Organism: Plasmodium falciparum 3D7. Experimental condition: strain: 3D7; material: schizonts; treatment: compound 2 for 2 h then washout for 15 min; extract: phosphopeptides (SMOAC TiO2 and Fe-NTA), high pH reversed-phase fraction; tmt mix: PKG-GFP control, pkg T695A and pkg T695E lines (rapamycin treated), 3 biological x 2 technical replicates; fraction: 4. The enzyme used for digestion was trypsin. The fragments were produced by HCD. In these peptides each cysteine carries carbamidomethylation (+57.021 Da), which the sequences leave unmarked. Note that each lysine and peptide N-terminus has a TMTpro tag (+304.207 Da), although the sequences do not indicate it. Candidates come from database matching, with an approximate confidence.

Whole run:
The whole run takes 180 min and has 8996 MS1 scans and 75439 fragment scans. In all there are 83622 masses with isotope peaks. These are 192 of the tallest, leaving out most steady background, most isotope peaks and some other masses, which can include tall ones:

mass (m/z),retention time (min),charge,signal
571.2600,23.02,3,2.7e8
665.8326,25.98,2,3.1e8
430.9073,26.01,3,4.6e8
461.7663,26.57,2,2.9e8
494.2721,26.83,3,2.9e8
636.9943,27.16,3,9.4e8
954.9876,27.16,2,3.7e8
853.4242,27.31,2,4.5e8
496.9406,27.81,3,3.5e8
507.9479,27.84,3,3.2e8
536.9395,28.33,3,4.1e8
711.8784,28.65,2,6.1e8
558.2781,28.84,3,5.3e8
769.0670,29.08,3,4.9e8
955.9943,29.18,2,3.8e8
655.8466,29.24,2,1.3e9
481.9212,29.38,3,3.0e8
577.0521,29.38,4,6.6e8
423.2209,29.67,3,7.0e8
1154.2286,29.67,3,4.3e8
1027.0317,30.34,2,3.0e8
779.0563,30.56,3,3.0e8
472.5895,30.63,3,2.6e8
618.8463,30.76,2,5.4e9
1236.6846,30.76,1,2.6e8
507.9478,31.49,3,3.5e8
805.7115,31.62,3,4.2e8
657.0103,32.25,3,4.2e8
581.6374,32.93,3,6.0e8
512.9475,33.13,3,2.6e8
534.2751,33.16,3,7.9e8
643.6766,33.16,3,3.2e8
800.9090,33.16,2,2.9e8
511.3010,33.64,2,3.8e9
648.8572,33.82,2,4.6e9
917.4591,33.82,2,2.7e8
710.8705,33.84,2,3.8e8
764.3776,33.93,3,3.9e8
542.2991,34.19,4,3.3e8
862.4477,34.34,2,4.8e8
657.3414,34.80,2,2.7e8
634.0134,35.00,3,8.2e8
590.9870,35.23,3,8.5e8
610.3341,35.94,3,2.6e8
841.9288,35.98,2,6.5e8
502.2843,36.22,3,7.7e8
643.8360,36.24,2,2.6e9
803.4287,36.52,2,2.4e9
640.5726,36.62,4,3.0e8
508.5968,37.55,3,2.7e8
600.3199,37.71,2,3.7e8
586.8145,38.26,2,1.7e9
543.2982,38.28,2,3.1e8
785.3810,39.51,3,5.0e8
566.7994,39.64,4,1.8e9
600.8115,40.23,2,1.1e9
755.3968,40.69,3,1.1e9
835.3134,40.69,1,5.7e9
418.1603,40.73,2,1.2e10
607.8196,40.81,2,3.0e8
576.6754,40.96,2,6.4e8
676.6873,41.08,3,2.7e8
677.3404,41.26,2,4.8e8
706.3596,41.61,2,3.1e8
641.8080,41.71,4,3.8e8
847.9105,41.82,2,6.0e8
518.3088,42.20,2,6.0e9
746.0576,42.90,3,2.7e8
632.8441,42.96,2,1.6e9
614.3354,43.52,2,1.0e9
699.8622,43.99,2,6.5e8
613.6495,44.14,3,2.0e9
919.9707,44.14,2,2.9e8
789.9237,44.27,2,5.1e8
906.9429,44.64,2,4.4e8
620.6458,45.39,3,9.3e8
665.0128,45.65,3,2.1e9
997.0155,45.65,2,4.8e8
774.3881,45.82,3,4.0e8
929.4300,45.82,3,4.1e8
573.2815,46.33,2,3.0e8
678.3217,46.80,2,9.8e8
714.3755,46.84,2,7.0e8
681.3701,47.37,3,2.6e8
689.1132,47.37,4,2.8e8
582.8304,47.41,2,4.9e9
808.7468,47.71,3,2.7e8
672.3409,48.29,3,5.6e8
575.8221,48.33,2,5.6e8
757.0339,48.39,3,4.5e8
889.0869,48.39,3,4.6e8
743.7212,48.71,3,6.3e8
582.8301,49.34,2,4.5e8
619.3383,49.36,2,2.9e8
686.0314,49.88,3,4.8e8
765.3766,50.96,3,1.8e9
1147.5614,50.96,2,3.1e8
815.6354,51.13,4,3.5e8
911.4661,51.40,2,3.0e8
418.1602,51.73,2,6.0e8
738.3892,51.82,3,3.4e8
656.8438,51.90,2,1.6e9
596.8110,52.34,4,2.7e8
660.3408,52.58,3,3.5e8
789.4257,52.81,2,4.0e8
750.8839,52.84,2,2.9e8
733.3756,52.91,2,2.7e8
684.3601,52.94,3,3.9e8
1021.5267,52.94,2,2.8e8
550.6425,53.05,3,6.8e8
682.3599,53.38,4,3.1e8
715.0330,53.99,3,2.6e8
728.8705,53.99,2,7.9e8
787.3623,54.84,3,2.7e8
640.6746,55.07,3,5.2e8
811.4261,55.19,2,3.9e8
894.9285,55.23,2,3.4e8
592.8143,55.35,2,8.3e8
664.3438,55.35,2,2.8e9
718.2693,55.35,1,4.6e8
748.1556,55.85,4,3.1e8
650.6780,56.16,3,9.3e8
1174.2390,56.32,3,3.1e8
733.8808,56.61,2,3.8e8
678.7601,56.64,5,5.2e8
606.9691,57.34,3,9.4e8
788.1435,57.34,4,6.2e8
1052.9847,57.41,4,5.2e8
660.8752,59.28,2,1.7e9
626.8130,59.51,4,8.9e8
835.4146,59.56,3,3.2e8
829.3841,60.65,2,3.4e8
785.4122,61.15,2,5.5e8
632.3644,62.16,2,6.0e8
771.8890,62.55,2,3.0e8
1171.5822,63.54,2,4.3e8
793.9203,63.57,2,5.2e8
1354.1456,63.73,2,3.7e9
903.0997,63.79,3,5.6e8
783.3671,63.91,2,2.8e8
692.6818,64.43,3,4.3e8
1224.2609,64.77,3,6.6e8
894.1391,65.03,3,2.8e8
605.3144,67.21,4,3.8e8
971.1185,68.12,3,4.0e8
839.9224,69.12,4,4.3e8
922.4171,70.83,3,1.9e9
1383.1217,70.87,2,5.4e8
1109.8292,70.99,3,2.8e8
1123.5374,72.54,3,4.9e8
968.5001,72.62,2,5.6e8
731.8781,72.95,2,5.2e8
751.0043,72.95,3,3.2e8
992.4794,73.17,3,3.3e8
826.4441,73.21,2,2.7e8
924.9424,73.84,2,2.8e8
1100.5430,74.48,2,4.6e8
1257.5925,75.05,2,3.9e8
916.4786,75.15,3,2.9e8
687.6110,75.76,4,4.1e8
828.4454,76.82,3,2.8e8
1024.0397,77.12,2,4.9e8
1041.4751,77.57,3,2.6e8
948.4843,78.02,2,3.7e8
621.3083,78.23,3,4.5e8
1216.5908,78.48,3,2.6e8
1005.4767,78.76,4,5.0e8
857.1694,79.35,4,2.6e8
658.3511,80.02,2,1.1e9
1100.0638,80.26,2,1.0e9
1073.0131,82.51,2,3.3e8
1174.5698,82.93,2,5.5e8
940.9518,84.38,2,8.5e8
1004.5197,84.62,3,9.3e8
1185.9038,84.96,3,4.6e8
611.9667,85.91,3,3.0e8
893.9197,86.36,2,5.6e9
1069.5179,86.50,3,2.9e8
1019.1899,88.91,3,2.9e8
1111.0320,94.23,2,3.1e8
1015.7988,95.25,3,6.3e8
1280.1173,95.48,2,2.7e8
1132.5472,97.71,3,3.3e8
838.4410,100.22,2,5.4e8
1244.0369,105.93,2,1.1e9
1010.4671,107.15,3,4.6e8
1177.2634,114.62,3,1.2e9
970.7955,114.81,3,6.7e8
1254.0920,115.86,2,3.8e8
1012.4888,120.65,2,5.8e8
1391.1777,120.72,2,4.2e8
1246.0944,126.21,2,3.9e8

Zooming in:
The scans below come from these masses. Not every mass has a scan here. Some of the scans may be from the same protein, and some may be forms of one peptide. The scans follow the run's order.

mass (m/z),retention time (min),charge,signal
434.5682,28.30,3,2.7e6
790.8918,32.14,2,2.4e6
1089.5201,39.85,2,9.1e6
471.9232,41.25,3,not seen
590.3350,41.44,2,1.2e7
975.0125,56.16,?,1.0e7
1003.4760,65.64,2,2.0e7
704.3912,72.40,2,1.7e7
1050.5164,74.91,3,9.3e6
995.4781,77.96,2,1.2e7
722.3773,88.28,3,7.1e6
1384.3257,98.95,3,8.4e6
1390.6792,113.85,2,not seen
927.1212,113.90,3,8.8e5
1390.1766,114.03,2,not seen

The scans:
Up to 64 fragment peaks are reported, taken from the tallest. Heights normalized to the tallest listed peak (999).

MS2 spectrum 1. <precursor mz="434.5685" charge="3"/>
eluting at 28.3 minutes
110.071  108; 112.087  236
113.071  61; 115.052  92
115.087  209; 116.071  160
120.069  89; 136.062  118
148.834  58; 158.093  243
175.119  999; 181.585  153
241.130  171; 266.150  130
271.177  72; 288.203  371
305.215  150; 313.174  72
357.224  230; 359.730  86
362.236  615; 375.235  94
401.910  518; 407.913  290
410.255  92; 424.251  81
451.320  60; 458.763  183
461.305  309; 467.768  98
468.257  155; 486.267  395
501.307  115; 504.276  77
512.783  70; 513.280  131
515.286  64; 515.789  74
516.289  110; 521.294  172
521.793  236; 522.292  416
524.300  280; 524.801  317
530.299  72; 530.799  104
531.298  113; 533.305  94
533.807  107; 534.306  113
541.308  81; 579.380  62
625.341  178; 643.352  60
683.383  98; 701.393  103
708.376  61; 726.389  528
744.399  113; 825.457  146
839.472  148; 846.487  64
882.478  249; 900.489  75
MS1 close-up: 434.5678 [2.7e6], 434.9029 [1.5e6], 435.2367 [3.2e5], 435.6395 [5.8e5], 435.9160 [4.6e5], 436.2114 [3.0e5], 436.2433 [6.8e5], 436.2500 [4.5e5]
Candidate: GVTRES(ph)LR
Confidence: favoured, 80%
Also possible: GVT(ph)RESLR (outside chance, 20%)
The site of the modification is ambiguous.
Source protein: Uncharacterized protein (PF3D7_1327300, A0A5K1K8E0)
Explained peaks (first sequence): Imm-R-17 at 112.087, y1-17 at 158.093, y1 at 175.119, y2-17 at 271.177, y2 at 288.203, cleaved tag at 305.215, y3-98 at 357.224, b4^2 at 359.730, b1 at 362.236, precursor-98^3 at 401.910, b5^2 at 424.251, b6-98^2 at 458.763, b2 at 461.305, y4-98 at 486.267

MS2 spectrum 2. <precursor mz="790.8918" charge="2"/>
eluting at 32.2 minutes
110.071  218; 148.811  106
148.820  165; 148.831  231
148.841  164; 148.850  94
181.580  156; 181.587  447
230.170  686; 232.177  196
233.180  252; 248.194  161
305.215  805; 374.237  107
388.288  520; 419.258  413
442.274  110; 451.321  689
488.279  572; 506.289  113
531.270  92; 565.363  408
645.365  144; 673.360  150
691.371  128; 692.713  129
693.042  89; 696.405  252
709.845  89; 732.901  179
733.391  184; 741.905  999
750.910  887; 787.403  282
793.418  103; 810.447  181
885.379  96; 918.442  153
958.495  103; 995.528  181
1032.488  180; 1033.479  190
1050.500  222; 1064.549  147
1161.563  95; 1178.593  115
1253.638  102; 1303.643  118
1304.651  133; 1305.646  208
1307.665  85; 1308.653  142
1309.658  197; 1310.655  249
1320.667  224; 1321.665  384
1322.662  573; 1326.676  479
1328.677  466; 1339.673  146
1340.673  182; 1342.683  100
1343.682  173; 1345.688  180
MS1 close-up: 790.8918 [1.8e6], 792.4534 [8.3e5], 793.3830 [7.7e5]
Candidate: NS(ph)GQNMNK
Confidence: secure, 99%
Source protein: Uncharacterized protein (PF3D7_1327300, A0A5K1K8E0)
Explained peaks: cleaved tag at 305.215, b1 at 419.258, y1 at 451.321, b2-98 at 488.279, y2 at 565.363, b4-98 at 673.360, y3 at 696.405, precursor-98^2 at 741.905, b5-98 at 787.403, y4-17 at 793.418, y4 at 810.447, b5 at 885.379, b6-98 at 918.442, y6 at 995.528, b7-98 at 1032.488, y7-98 at 1064.549

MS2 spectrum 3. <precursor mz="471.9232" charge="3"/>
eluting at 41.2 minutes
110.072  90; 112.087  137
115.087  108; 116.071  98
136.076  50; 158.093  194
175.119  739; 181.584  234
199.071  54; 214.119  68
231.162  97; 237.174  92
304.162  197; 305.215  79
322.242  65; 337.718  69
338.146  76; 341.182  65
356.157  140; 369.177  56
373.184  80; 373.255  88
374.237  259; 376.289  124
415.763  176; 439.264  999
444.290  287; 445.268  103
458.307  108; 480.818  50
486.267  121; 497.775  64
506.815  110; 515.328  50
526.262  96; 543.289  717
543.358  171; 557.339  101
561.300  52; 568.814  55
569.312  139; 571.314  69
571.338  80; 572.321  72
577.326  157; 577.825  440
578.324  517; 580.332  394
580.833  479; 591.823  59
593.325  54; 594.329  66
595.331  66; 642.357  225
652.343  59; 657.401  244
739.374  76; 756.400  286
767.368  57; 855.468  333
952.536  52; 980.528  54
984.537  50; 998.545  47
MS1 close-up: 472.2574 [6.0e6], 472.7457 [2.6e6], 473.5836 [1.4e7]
Candidate: RVNVGLS(ph)ER
Confidence: secure, 99%
Source protein: Uncharacterized protein (PF3D7_1327300, A0A5K1K8E0)
Explained peaks: Imm-R-17 at 112.087, y1-17 at 158.093, y1 at 175.119, int VN at 214.119, b1^2 at 231.162, y2 at 304.162, cleaved tag at 305.215, b3^2 at 337.718, y3-98 at 373.184, b5^2 at 415.763, precursor-98^3 at 439.264, y4-98 at 486.267, b7-98^2 at 506.815, y5-98 at 543.289, b2-17 at 543.358, b8-98^2 at 571.338, y6-98 at 642.357, b3-17 at 657.401, y7-98 at 756.400, y8-98 at 855.468

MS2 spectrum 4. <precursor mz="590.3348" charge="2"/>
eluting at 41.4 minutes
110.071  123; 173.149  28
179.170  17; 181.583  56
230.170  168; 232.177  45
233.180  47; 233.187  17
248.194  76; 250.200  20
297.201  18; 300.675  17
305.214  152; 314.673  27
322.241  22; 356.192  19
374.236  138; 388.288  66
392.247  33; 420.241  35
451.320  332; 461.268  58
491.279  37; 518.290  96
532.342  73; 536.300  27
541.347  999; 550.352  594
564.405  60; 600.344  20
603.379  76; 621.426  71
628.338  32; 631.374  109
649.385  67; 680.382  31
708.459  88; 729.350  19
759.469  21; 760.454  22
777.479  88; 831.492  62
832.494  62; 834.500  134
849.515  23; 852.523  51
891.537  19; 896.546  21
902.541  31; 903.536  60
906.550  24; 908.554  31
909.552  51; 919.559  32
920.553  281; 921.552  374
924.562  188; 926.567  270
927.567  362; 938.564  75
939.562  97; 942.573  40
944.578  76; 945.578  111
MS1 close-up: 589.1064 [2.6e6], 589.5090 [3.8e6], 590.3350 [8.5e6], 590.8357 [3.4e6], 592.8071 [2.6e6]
Candidate: unknown

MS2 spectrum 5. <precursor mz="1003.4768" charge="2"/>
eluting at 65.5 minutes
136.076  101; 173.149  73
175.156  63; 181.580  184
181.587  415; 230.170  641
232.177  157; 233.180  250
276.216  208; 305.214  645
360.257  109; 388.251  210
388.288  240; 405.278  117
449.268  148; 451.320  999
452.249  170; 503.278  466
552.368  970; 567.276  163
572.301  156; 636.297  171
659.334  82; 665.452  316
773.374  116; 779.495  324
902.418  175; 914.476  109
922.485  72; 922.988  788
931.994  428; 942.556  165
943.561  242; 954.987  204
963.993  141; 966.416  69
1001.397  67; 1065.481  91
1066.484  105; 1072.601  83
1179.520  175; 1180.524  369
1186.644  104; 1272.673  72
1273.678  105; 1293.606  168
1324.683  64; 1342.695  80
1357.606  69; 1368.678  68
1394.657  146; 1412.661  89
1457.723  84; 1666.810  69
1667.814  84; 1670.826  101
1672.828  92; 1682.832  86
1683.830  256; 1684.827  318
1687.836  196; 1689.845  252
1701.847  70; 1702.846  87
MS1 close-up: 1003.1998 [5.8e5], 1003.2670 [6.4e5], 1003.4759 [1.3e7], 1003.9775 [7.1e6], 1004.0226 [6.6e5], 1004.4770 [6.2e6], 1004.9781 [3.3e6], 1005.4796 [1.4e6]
Candidate: M(ox)DS(ph)SNEYNITK
Confidence: secure, 98%
Source protein: Uncharacterized protein (PF3D7_1327300, A0A5K1K8E0)
Explained peaks: Imm-Y at 136.076, cleaved tag at 305.214, y1 at 451.320, b1 at 452.249, b2-64 at 503.278, y2 at 552.368, b2 at 567.276, b3-98 at 636.297, y3 at 665.452, y4 at 779.495, y5 at 942.556, b6-98 at 966.416, y8 at 1272.673, y8 isotope at 1273.678

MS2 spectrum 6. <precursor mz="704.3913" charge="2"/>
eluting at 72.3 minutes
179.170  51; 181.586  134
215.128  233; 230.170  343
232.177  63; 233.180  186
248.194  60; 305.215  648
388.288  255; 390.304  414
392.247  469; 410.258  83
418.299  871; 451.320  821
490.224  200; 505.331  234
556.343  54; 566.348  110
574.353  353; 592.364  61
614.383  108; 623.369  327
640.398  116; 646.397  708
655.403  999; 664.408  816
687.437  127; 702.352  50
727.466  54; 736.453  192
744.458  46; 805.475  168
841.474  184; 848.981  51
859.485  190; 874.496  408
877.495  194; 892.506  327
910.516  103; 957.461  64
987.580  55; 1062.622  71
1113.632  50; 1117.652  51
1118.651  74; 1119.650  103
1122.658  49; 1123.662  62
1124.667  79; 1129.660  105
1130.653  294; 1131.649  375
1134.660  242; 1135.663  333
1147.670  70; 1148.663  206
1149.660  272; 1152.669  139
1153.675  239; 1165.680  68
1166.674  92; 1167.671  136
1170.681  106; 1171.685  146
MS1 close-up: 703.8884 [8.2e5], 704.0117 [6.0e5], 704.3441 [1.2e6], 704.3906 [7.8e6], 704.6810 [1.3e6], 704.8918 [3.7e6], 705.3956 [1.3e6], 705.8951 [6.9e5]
Candidate: ISS(ph)LGDK
Confidence: secure, 99%
Source protein: Uncharacterized protein (PF3D7_1327300, A0A5K1K8E0)
Explained peaks: cleaved tag at 305.215, a1 at 390.304, b1 at 418.299, y1 at 451.320, b2 at 505.331, y2 at 566.348, b3-98 at 574.353, y3 at 623.369, precursor-98^2 at 655.403, b4-98 at 687.437, y4 at 736.453, b5-98 at 744.458, y5-98 at 805.475, b6-98 at 859.485, y6-98 at 892.506, b6 at 957.461

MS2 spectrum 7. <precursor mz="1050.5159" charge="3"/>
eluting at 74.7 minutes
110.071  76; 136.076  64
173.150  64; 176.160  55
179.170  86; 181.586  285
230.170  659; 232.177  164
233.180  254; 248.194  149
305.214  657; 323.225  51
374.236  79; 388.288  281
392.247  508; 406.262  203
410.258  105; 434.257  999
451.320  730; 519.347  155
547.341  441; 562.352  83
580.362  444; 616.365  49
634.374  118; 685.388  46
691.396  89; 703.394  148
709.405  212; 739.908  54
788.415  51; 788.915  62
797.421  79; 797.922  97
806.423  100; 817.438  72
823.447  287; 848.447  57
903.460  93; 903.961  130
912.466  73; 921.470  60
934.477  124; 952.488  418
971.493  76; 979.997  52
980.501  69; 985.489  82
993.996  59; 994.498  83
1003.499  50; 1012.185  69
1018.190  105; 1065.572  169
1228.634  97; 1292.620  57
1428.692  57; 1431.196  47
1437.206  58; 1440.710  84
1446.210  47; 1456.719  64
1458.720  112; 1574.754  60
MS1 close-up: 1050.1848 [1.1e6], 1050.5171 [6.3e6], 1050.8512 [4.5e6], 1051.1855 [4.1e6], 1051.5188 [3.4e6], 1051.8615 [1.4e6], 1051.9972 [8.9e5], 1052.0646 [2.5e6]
Candidate: EISS(ph)NKNDDTEYIENEEK
Confidence: probable, 95%
Source protein: Pre-mRNA-processing factor 17 (PF3D7_1220100, Q8I5L1)
Explained peaks: Imm-Y at 136.076, cleaved tag at 305.214, a1 at 406.262, b1 at 434.257, y1 at 451.320, a2 at 519.347, b2 at 547.341, y2-18 at 562.352, y2 at 580.362, b3-18 at 616.365, b3 at 634.374, y3-18 at 691.396, b4-98 at 703.394, y3 at 709.405, b8-98^2 at 739.908, b9-98^2 at 797.421, b9-98^2 isotope at 797.922, y4-17 at 806.423, b5-98 at 817.438, y4 at 823.447, b11-98^2 at 912.466, y5-18 at 934.477, y5 at 952.488, b12-98^2 at 993.996, b12-98^2 isotope at 994.498, y6 at 1065.572, y7 at 1228.634, y9-18 at 1440.710, y9 at 1458.720

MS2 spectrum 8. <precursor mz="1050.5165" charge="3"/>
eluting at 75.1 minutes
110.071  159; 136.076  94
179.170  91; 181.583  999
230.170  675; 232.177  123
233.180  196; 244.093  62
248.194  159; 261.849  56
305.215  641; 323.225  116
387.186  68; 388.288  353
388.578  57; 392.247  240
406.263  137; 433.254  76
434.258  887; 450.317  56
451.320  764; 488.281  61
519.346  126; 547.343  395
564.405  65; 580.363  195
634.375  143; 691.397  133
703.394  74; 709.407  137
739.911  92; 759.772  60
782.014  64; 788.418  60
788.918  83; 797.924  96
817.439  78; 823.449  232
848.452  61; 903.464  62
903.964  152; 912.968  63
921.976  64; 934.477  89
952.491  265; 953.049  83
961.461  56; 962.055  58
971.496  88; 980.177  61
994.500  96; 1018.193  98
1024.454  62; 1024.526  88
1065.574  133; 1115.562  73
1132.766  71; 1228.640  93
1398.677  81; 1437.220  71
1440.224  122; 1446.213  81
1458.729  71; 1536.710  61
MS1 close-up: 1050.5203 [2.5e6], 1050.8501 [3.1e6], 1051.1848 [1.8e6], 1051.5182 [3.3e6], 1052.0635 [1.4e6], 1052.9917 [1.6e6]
Same precursor as scan 7 and at about the same time. The peaks in common include that scan's y1, y2, y3, y4, y5, y6, y7 and y9.
Candidate: EISS(ph)NKNDDTEYIENEEK
Confidence: probable, 95%
Source protein: Pre-mRNA-processing factor 17 (PF3D7_1220100, Q8I5L1)
Explained peaks: Imm-Y at 136.076, int EN at 244.093, cleaved tag at 305.215, a1 at 406.263, b1 at 434.258, y1 at 451.320, a2 at 519.346, b2 at 547.343, y2 at 580.363, b3 at 634.375, y3-18 at 691.397, b4-98 at 703.394, y3 at 709.407, b8-98^2 at 739.911, b5-98 at 817.439, y4 at 823.449, y5-18 at 934.477, y5 at 952.491, b11^2 at 961.461, y6 at 1065.574, y7 at 1228.640, y9 at 1458.729

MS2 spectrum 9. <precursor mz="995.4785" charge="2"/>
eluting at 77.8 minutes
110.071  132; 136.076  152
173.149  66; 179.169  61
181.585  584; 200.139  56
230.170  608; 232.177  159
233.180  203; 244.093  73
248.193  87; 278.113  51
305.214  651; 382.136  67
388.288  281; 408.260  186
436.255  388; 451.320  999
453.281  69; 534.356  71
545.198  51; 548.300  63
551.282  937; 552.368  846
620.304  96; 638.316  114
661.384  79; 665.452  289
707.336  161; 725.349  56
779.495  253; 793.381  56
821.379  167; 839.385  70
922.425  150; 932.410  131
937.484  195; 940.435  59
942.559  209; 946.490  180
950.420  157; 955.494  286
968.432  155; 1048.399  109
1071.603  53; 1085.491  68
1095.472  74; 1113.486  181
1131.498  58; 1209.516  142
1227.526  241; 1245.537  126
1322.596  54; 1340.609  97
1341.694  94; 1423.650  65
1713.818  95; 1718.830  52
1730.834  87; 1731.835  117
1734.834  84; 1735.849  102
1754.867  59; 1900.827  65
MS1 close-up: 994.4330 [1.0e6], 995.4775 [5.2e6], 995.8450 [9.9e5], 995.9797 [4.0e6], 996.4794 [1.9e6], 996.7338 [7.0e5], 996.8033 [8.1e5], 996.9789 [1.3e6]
Compared with scan 5, the neutral mass is about 16.00 Da lighter. Recurring here: that scan's y1, y2, y3, y4 and y5. Shifted by that mass: that scan's b1 to 436.255, b2 to 551.282.
Candidate: MDSS(ph)NEYNITK
Confidence: probable, 95%
Source protein: Uncharacterized protein (PF3D7_1327300, A0A5K1K8E0)
Explained peaks: Imm-Y at 136.076, int NE at 244.093, int YN at 278.113, cleaved tag at 305.214, a1 at 408.260, b1 at 436.255, y1 at 451.320, y2-18 at 534.356, b2 at 551.282, y2 at 552.368, b3-18 at 620.304, b3 at 638.316, y3 at 665.452, b4-98 at 707.336, y4 at 779.495, b5-98 at 821.379, y5 at 942.559, precursor-98^2 at 946.490, b6-98 at 950.420, b6 at 1048.399, y6 at 1071.603, b7-98 at 1113.486, b8-98 at 1227.526, b9-98 at 1340.609, y9-98 at 1341.694

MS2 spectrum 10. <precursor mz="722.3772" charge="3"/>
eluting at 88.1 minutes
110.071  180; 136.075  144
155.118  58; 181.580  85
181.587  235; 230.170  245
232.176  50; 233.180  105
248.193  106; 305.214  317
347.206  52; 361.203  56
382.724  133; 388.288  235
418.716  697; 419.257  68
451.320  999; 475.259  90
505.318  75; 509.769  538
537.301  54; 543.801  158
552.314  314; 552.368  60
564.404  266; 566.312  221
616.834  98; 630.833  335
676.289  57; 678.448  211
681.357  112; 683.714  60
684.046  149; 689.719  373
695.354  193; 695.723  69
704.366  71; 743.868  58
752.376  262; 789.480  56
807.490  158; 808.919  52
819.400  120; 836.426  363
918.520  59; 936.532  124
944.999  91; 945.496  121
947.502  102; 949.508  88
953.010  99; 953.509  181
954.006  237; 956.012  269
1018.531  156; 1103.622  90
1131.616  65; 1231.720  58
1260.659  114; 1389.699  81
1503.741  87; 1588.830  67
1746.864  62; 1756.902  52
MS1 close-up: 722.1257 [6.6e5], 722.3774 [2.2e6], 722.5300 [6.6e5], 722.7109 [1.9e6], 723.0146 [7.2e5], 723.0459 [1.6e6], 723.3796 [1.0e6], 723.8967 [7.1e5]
Candidate: RMEDLS(ph)IEENLK
Confidence: secure, 99%
Source protein: Uncharacterized protein (PF3D7_1327300, A0A5K1K8E0)
Explained peaks: cleaved tag at 305.214, b3^2 at 361.203, b4^2 at 418.716, y1 at 451.320, b5^2 at 475.259, b6-98^2 at 509.769, y2 at 564.404, b7-98^2 at 566.312, b8-98^2 at 630.833, y3 at 678.448, precursor-98^3 at 689.719, b9-98^2 at 695.354, b3-17 at 704.366, b10-98^2 at 752.376, y4-18 at 789.480, y4 at 807.490, b11-98^2 at 808.919, b4-17 at 819.400, b4 at 836.426, y5-18 at 918.520, y5 at 936.532, b5 at 949.508, b6-98 at 1018.531, b7-98 at 1131.616, y8-98 at 1231.720, b8-98 at 1260.659, b9-98 at 1389.699, b10-98 at 1503.741

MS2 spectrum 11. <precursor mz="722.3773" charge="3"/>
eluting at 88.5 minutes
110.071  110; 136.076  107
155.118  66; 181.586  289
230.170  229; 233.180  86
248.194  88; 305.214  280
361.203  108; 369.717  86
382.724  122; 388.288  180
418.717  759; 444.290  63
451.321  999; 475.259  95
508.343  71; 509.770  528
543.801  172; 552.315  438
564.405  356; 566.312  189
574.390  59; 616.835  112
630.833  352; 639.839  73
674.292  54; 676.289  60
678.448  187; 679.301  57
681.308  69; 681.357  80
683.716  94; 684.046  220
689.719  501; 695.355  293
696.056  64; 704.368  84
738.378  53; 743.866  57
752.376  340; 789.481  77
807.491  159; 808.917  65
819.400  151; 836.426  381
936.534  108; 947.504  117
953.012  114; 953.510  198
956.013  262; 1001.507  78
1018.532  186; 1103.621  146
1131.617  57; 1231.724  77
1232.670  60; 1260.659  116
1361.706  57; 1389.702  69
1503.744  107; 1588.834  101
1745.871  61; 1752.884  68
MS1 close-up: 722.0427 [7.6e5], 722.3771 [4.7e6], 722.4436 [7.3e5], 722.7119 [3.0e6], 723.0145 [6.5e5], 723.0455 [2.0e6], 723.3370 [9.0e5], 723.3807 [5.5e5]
Same precursor as scan 10 and at about the same time. Shared peaks include that scan's b4, b4^2, b5^2, y1, y2, y3, y4 and y5.
Candidate: RMEDLS(ph)IEENLK
Confidence: secure, 99%
Source protein: Uncharacterized protein (PF3D7_1327300, A0A5K1K8E0)
Explained peaks: cleaved tag at 305.214, b3^2 at 361.203, b4^2 at 418.717, y1 at 451.321, b5^2 at 475.259, b6-98^2 at 509.770, y2 at 564.405, b7-98^2 at 566.312, b8-98^2 at 630.833, y3 at 678.448, precursor-98^3 at 689.719, b9-98^2 at 695.355, b3-17 at 704.368, b10-98^2 at 752.376, y4-18 at 789.481, y4 at 807.491, b11-98^2 at 808.917, b4-17 at 819.400, b4 at 836.426, y5 at 936.534, b6-98 at 1018.532, b7-98 at 1131.617, y8-98 at 1231.724, b8-98 at 1260.659, b9-98 at 1389.702, b10-98 at 1503.744

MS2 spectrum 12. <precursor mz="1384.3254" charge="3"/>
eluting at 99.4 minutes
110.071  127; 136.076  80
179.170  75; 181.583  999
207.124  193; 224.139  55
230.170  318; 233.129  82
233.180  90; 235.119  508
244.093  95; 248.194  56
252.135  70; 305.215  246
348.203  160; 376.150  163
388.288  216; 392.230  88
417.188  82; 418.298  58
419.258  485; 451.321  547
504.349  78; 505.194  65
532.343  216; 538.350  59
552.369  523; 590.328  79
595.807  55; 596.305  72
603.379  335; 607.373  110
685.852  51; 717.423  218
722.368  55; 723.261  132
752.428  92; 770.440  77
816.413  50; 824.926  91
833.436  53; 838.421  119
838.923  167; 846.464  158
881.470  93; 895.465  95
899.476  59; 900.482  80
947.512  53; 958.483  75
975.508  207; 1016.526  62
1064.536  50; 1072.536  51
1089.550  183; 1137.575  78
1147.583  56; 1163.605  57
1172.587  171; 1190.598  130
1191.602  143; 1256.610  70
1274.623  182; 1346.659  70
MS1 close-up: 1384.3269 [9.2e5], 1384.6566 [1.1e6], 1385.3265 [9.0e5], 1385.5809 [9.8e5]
Candidate: unassigned

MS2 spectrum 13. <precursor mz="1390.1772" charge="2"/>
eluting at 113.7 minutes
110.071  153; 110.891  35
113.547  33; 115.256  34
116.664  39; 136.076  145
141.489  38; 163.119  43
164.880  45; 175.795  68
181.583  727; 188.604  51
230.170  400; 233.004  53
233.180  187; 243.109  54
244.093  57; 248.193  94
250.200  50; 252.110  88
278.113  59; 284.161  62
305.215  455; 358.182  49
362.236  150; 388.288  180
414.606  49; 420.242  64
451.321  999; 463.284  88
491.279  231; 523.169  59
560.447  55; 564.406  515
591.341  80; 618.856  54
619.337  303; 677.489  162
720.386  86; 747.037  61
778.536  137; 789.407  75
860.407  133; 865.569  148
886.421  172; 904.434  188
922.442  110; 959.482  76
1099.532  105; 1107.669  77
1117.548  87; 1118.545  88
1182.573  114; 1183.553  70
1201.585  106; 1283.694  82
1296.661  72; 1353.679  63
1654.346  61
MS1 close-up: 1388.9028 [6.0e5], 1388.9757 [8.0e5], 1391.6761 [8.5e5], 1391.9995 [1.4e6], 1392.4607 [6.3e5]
Candidate: GEQTS(ph)DVNT(ph)LYNQSTILK
Confidence: uncertain, 50%
Also possible: GEQTS(ph)DVNTLY(ph)NQSTILK (outside chance, 35%); GEQTSDVNT(ph)LY(ph)NQSTILK (outside chance, 15%)
The site of the modification is ambiguous.
Source protein: Uncharacterized protein (PF3D7_1327300, A0A5K1K8E0)
Explained peaks (first sequence): Imm-Y at 136.076, int NQ at 243.109, int YN at 278.113, cleaved tag at 305.215, b1 at 362.236, y1 at 451.321, a2 at 463.284, b2 at 491.279, y2 at 564.406, a3 at 591.341, b3 at 619.337, y3 at 677.489, b4 at 720.386, y4 at 778.536, b5-98 at 789.407, y5 at 865.569, b6-98 at 904.434, y7 at 1107.669, b8-98 at 1117.548, b8-98 isotope at 1118.545

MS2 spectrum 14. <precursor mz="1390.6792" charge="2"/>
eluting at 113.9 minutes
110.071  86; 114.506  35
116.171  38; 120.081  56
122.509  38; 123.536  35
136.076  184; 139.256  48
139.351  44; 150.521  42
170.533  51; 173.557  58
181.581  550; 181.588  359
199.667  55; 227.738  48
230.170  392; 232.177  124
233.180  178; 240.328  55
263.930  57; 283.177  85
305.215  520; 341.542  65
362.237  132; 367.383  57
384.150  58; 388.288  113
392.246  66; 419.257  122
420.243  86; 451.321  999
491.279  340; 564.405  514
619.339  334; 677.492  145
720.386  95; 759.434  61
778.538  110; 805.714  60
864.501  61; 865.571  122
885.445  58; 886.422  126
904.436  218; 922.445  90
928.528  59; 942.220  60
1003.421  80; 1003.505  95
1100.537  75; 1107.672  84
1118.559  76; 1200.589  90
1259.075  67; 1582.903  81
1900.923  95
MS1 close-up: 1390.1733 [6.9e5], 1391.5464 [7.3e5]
Candidate: GEQTS(ph)DVNT(ph)LYNQSTILK at M+1
Confidence: uncertain, 55%
Also possible: GEQTS(ph)DVNTLY(ph)NQSTILK at M+1 (outside chance, 30%); GEQTSDVNT(ph)LY(ph)NQSTILK at M+1 (outside chance, 10%)
The site of the modification is ambiguous.
Source protein: Uncharacterized protein (PF3D7_1327300, A0A5K1K8E0)
Explained peaks (first sequence): Imm-Y at 136.076, cleaved tag at 305.215, b1 at 362.237, y1 at 451.321, b2 at 491.279, y2 at 564.405, b3 at 619.339, y3 at 677.492, b4 at 720.386, y4 at 778.538, y5 at 865.571, b6-98 at 904.436, b7-98 at 1003.505, y7 at 1107.672

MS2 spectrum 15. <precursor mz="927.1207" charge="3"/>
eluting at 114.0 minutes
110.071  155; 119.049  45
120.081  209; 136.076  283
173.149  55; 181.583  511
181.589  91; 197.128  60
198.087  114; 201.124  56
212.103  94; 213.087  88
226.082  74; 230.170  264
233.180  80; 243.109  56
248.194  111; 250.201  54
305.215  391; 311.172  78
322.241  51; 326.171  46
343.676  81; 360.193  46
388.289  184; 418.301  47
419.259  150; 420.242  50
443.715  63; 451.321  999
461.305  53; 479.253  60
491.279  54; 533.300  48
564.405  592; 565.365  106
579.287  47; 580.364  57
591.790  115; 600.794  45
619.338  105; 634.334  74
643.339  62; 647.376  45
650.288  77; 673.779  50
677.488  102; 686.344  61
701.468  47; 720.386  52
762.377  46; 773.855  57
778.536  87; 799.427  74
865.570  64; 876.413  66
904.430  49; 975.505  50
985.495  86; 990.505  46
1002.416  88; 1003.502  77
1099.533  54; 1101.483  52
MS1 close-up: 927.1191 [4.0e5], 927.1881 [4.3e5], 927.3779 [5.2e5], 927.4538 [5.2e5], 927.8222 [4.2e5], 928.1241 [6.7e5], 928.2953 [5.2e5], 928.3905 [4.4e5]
Candidate: GEQTS(ph)DVNT(ph)LYNQSTILK
Confidence: favoured, 75%
Also possible: GEQTS(ph)DVNTLY(ph)NQSTILK (outside chance, 15%)
The site of the modification is ambiguous.
Source protein: Uncharacterized protein (PF3D7_1327300, A0A5K1K8E0)
Explained peaks (first sequence): Imm-Y at 136.076, cleaved tag at 305.215, y1 at 451.321, b2 at 491.279, y2 at 564.405, b3 at 619.338, y3 at 677.488, b4 at 720.386, y4 at 778.536, y5 at 865.570, b6-98 at 904.430, b6 at 1002.416, b7-98 at 1003.502, b7 at 1101.483

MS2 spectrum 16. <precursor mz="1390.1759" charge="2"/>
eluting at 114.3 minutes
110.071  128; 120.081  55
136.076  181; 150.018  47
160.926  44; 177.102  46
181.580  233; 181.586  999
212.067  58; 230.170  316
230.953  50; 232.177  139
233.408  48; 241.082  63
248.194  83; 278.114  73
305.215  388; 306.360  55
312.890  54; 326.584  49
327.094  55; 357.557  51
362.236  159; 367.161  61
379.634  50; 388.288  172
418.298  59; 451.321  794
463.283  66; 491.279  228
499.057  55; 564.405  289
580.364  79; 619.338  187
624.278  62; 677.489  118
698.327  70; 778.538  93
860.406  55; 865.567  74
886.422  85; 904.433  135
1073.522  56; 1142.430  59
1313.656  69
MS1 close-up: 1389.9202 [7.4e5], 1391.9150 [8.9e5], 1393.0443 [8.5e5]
Candidate: GEQTS(ph)DVNT(ph)LYNQSTILK
Confidence: outside chance, 35%
Also possible: GEQTS(ph)DVNTLY(ph)NQSTILK (outside chance, 25%); GEQT(ph)SDVNT(ph)LYNQSTILK (outside chance, 15%); GEQT(ph)SDVNTLY(ph)NQSTILK (outside chance, 10%)
The site of the modification is ambiguous.
Source protein: Uncharacterized protein (PF3D7_1327300, A0A5K1K8E0)
Explained peaks (first sequence): Imm-Y at 136.076, cleaved tag at 305.215, b1 at 362.236, y1 at 451.321, a2 at 463.283, b2 at 491.279, y2 at 564.405, b3 at 619.338, y3 at 677.489, y4 at 778.538, y5 at 865.567, b6-98 at 904.433

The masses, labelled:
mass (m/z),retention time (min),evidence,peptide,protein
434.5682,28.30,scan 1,GVTRES(ph)LR (site uncertain),Uncharacterized protein (A0A5K1K8E0)
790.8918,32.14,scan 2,NS(ph)GQNMNK,Uncharacterized protein (A0A5K1K8E0)
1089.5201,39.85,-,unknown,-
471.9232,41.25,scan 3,RVNVGLS(ph)ER,Uncharacterized protein (A0A5K1K8E0)
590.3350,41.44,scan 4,unknown,-
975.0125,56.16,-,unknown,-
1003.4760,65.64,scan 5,M(ox)DS(ph)SNEYNITK,Uncharacterized protein (A0A5K1K8E0)
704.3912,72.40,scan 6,ISS(ph)LGDK,Uncharacterized protein (A0A5K1K8E0)
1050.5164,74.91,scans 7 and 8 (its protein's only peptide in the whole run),EISS(ph)NKNDDTEYIENEEK,Pre-mRNA-processing factor 17 (Q8I5L1) (rests on one peptide)
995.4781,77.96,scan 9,MDSS(ph)NEYNITK,Uncharacterized protein (A0A5K1K8E0)
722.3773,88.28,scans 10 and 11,RMEDLS(ph)IEENLK,Uncharacterized protein (A0A5K1K8E0)
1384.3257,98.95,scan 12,unknown,-
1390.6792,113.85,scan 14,GEQTS(ph)DVNT(ph)LYNQSTILK at M+1 (site uncertain),Uncharacterized protein (A0A5K1K8E0)
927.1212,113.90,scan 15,GEQTS(ph)DVNT(ph)LYNQSTILK (site uncertain),Uncharacterized protein (A0A5K1K8E0)
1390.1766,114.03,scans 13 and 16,GEQTS(ph)DVNT(ph)LYNQSTILK (site uncertain),Uncharacterized protein (A0A5K1K8E0)

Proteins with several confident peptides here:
- Scans 1, 2, 3, 5, 6, 9, 10, 11, 13, 14, 15 and 16: 7 peptides of Uncharacterized protein (PF3D7_1327300, A0A5K1K8E0). These scans cover residues 1305-1311, 1464-1472, 1538-1549, 1628-1635, 1643-1671 and 1761-1768 of its 1795 residues.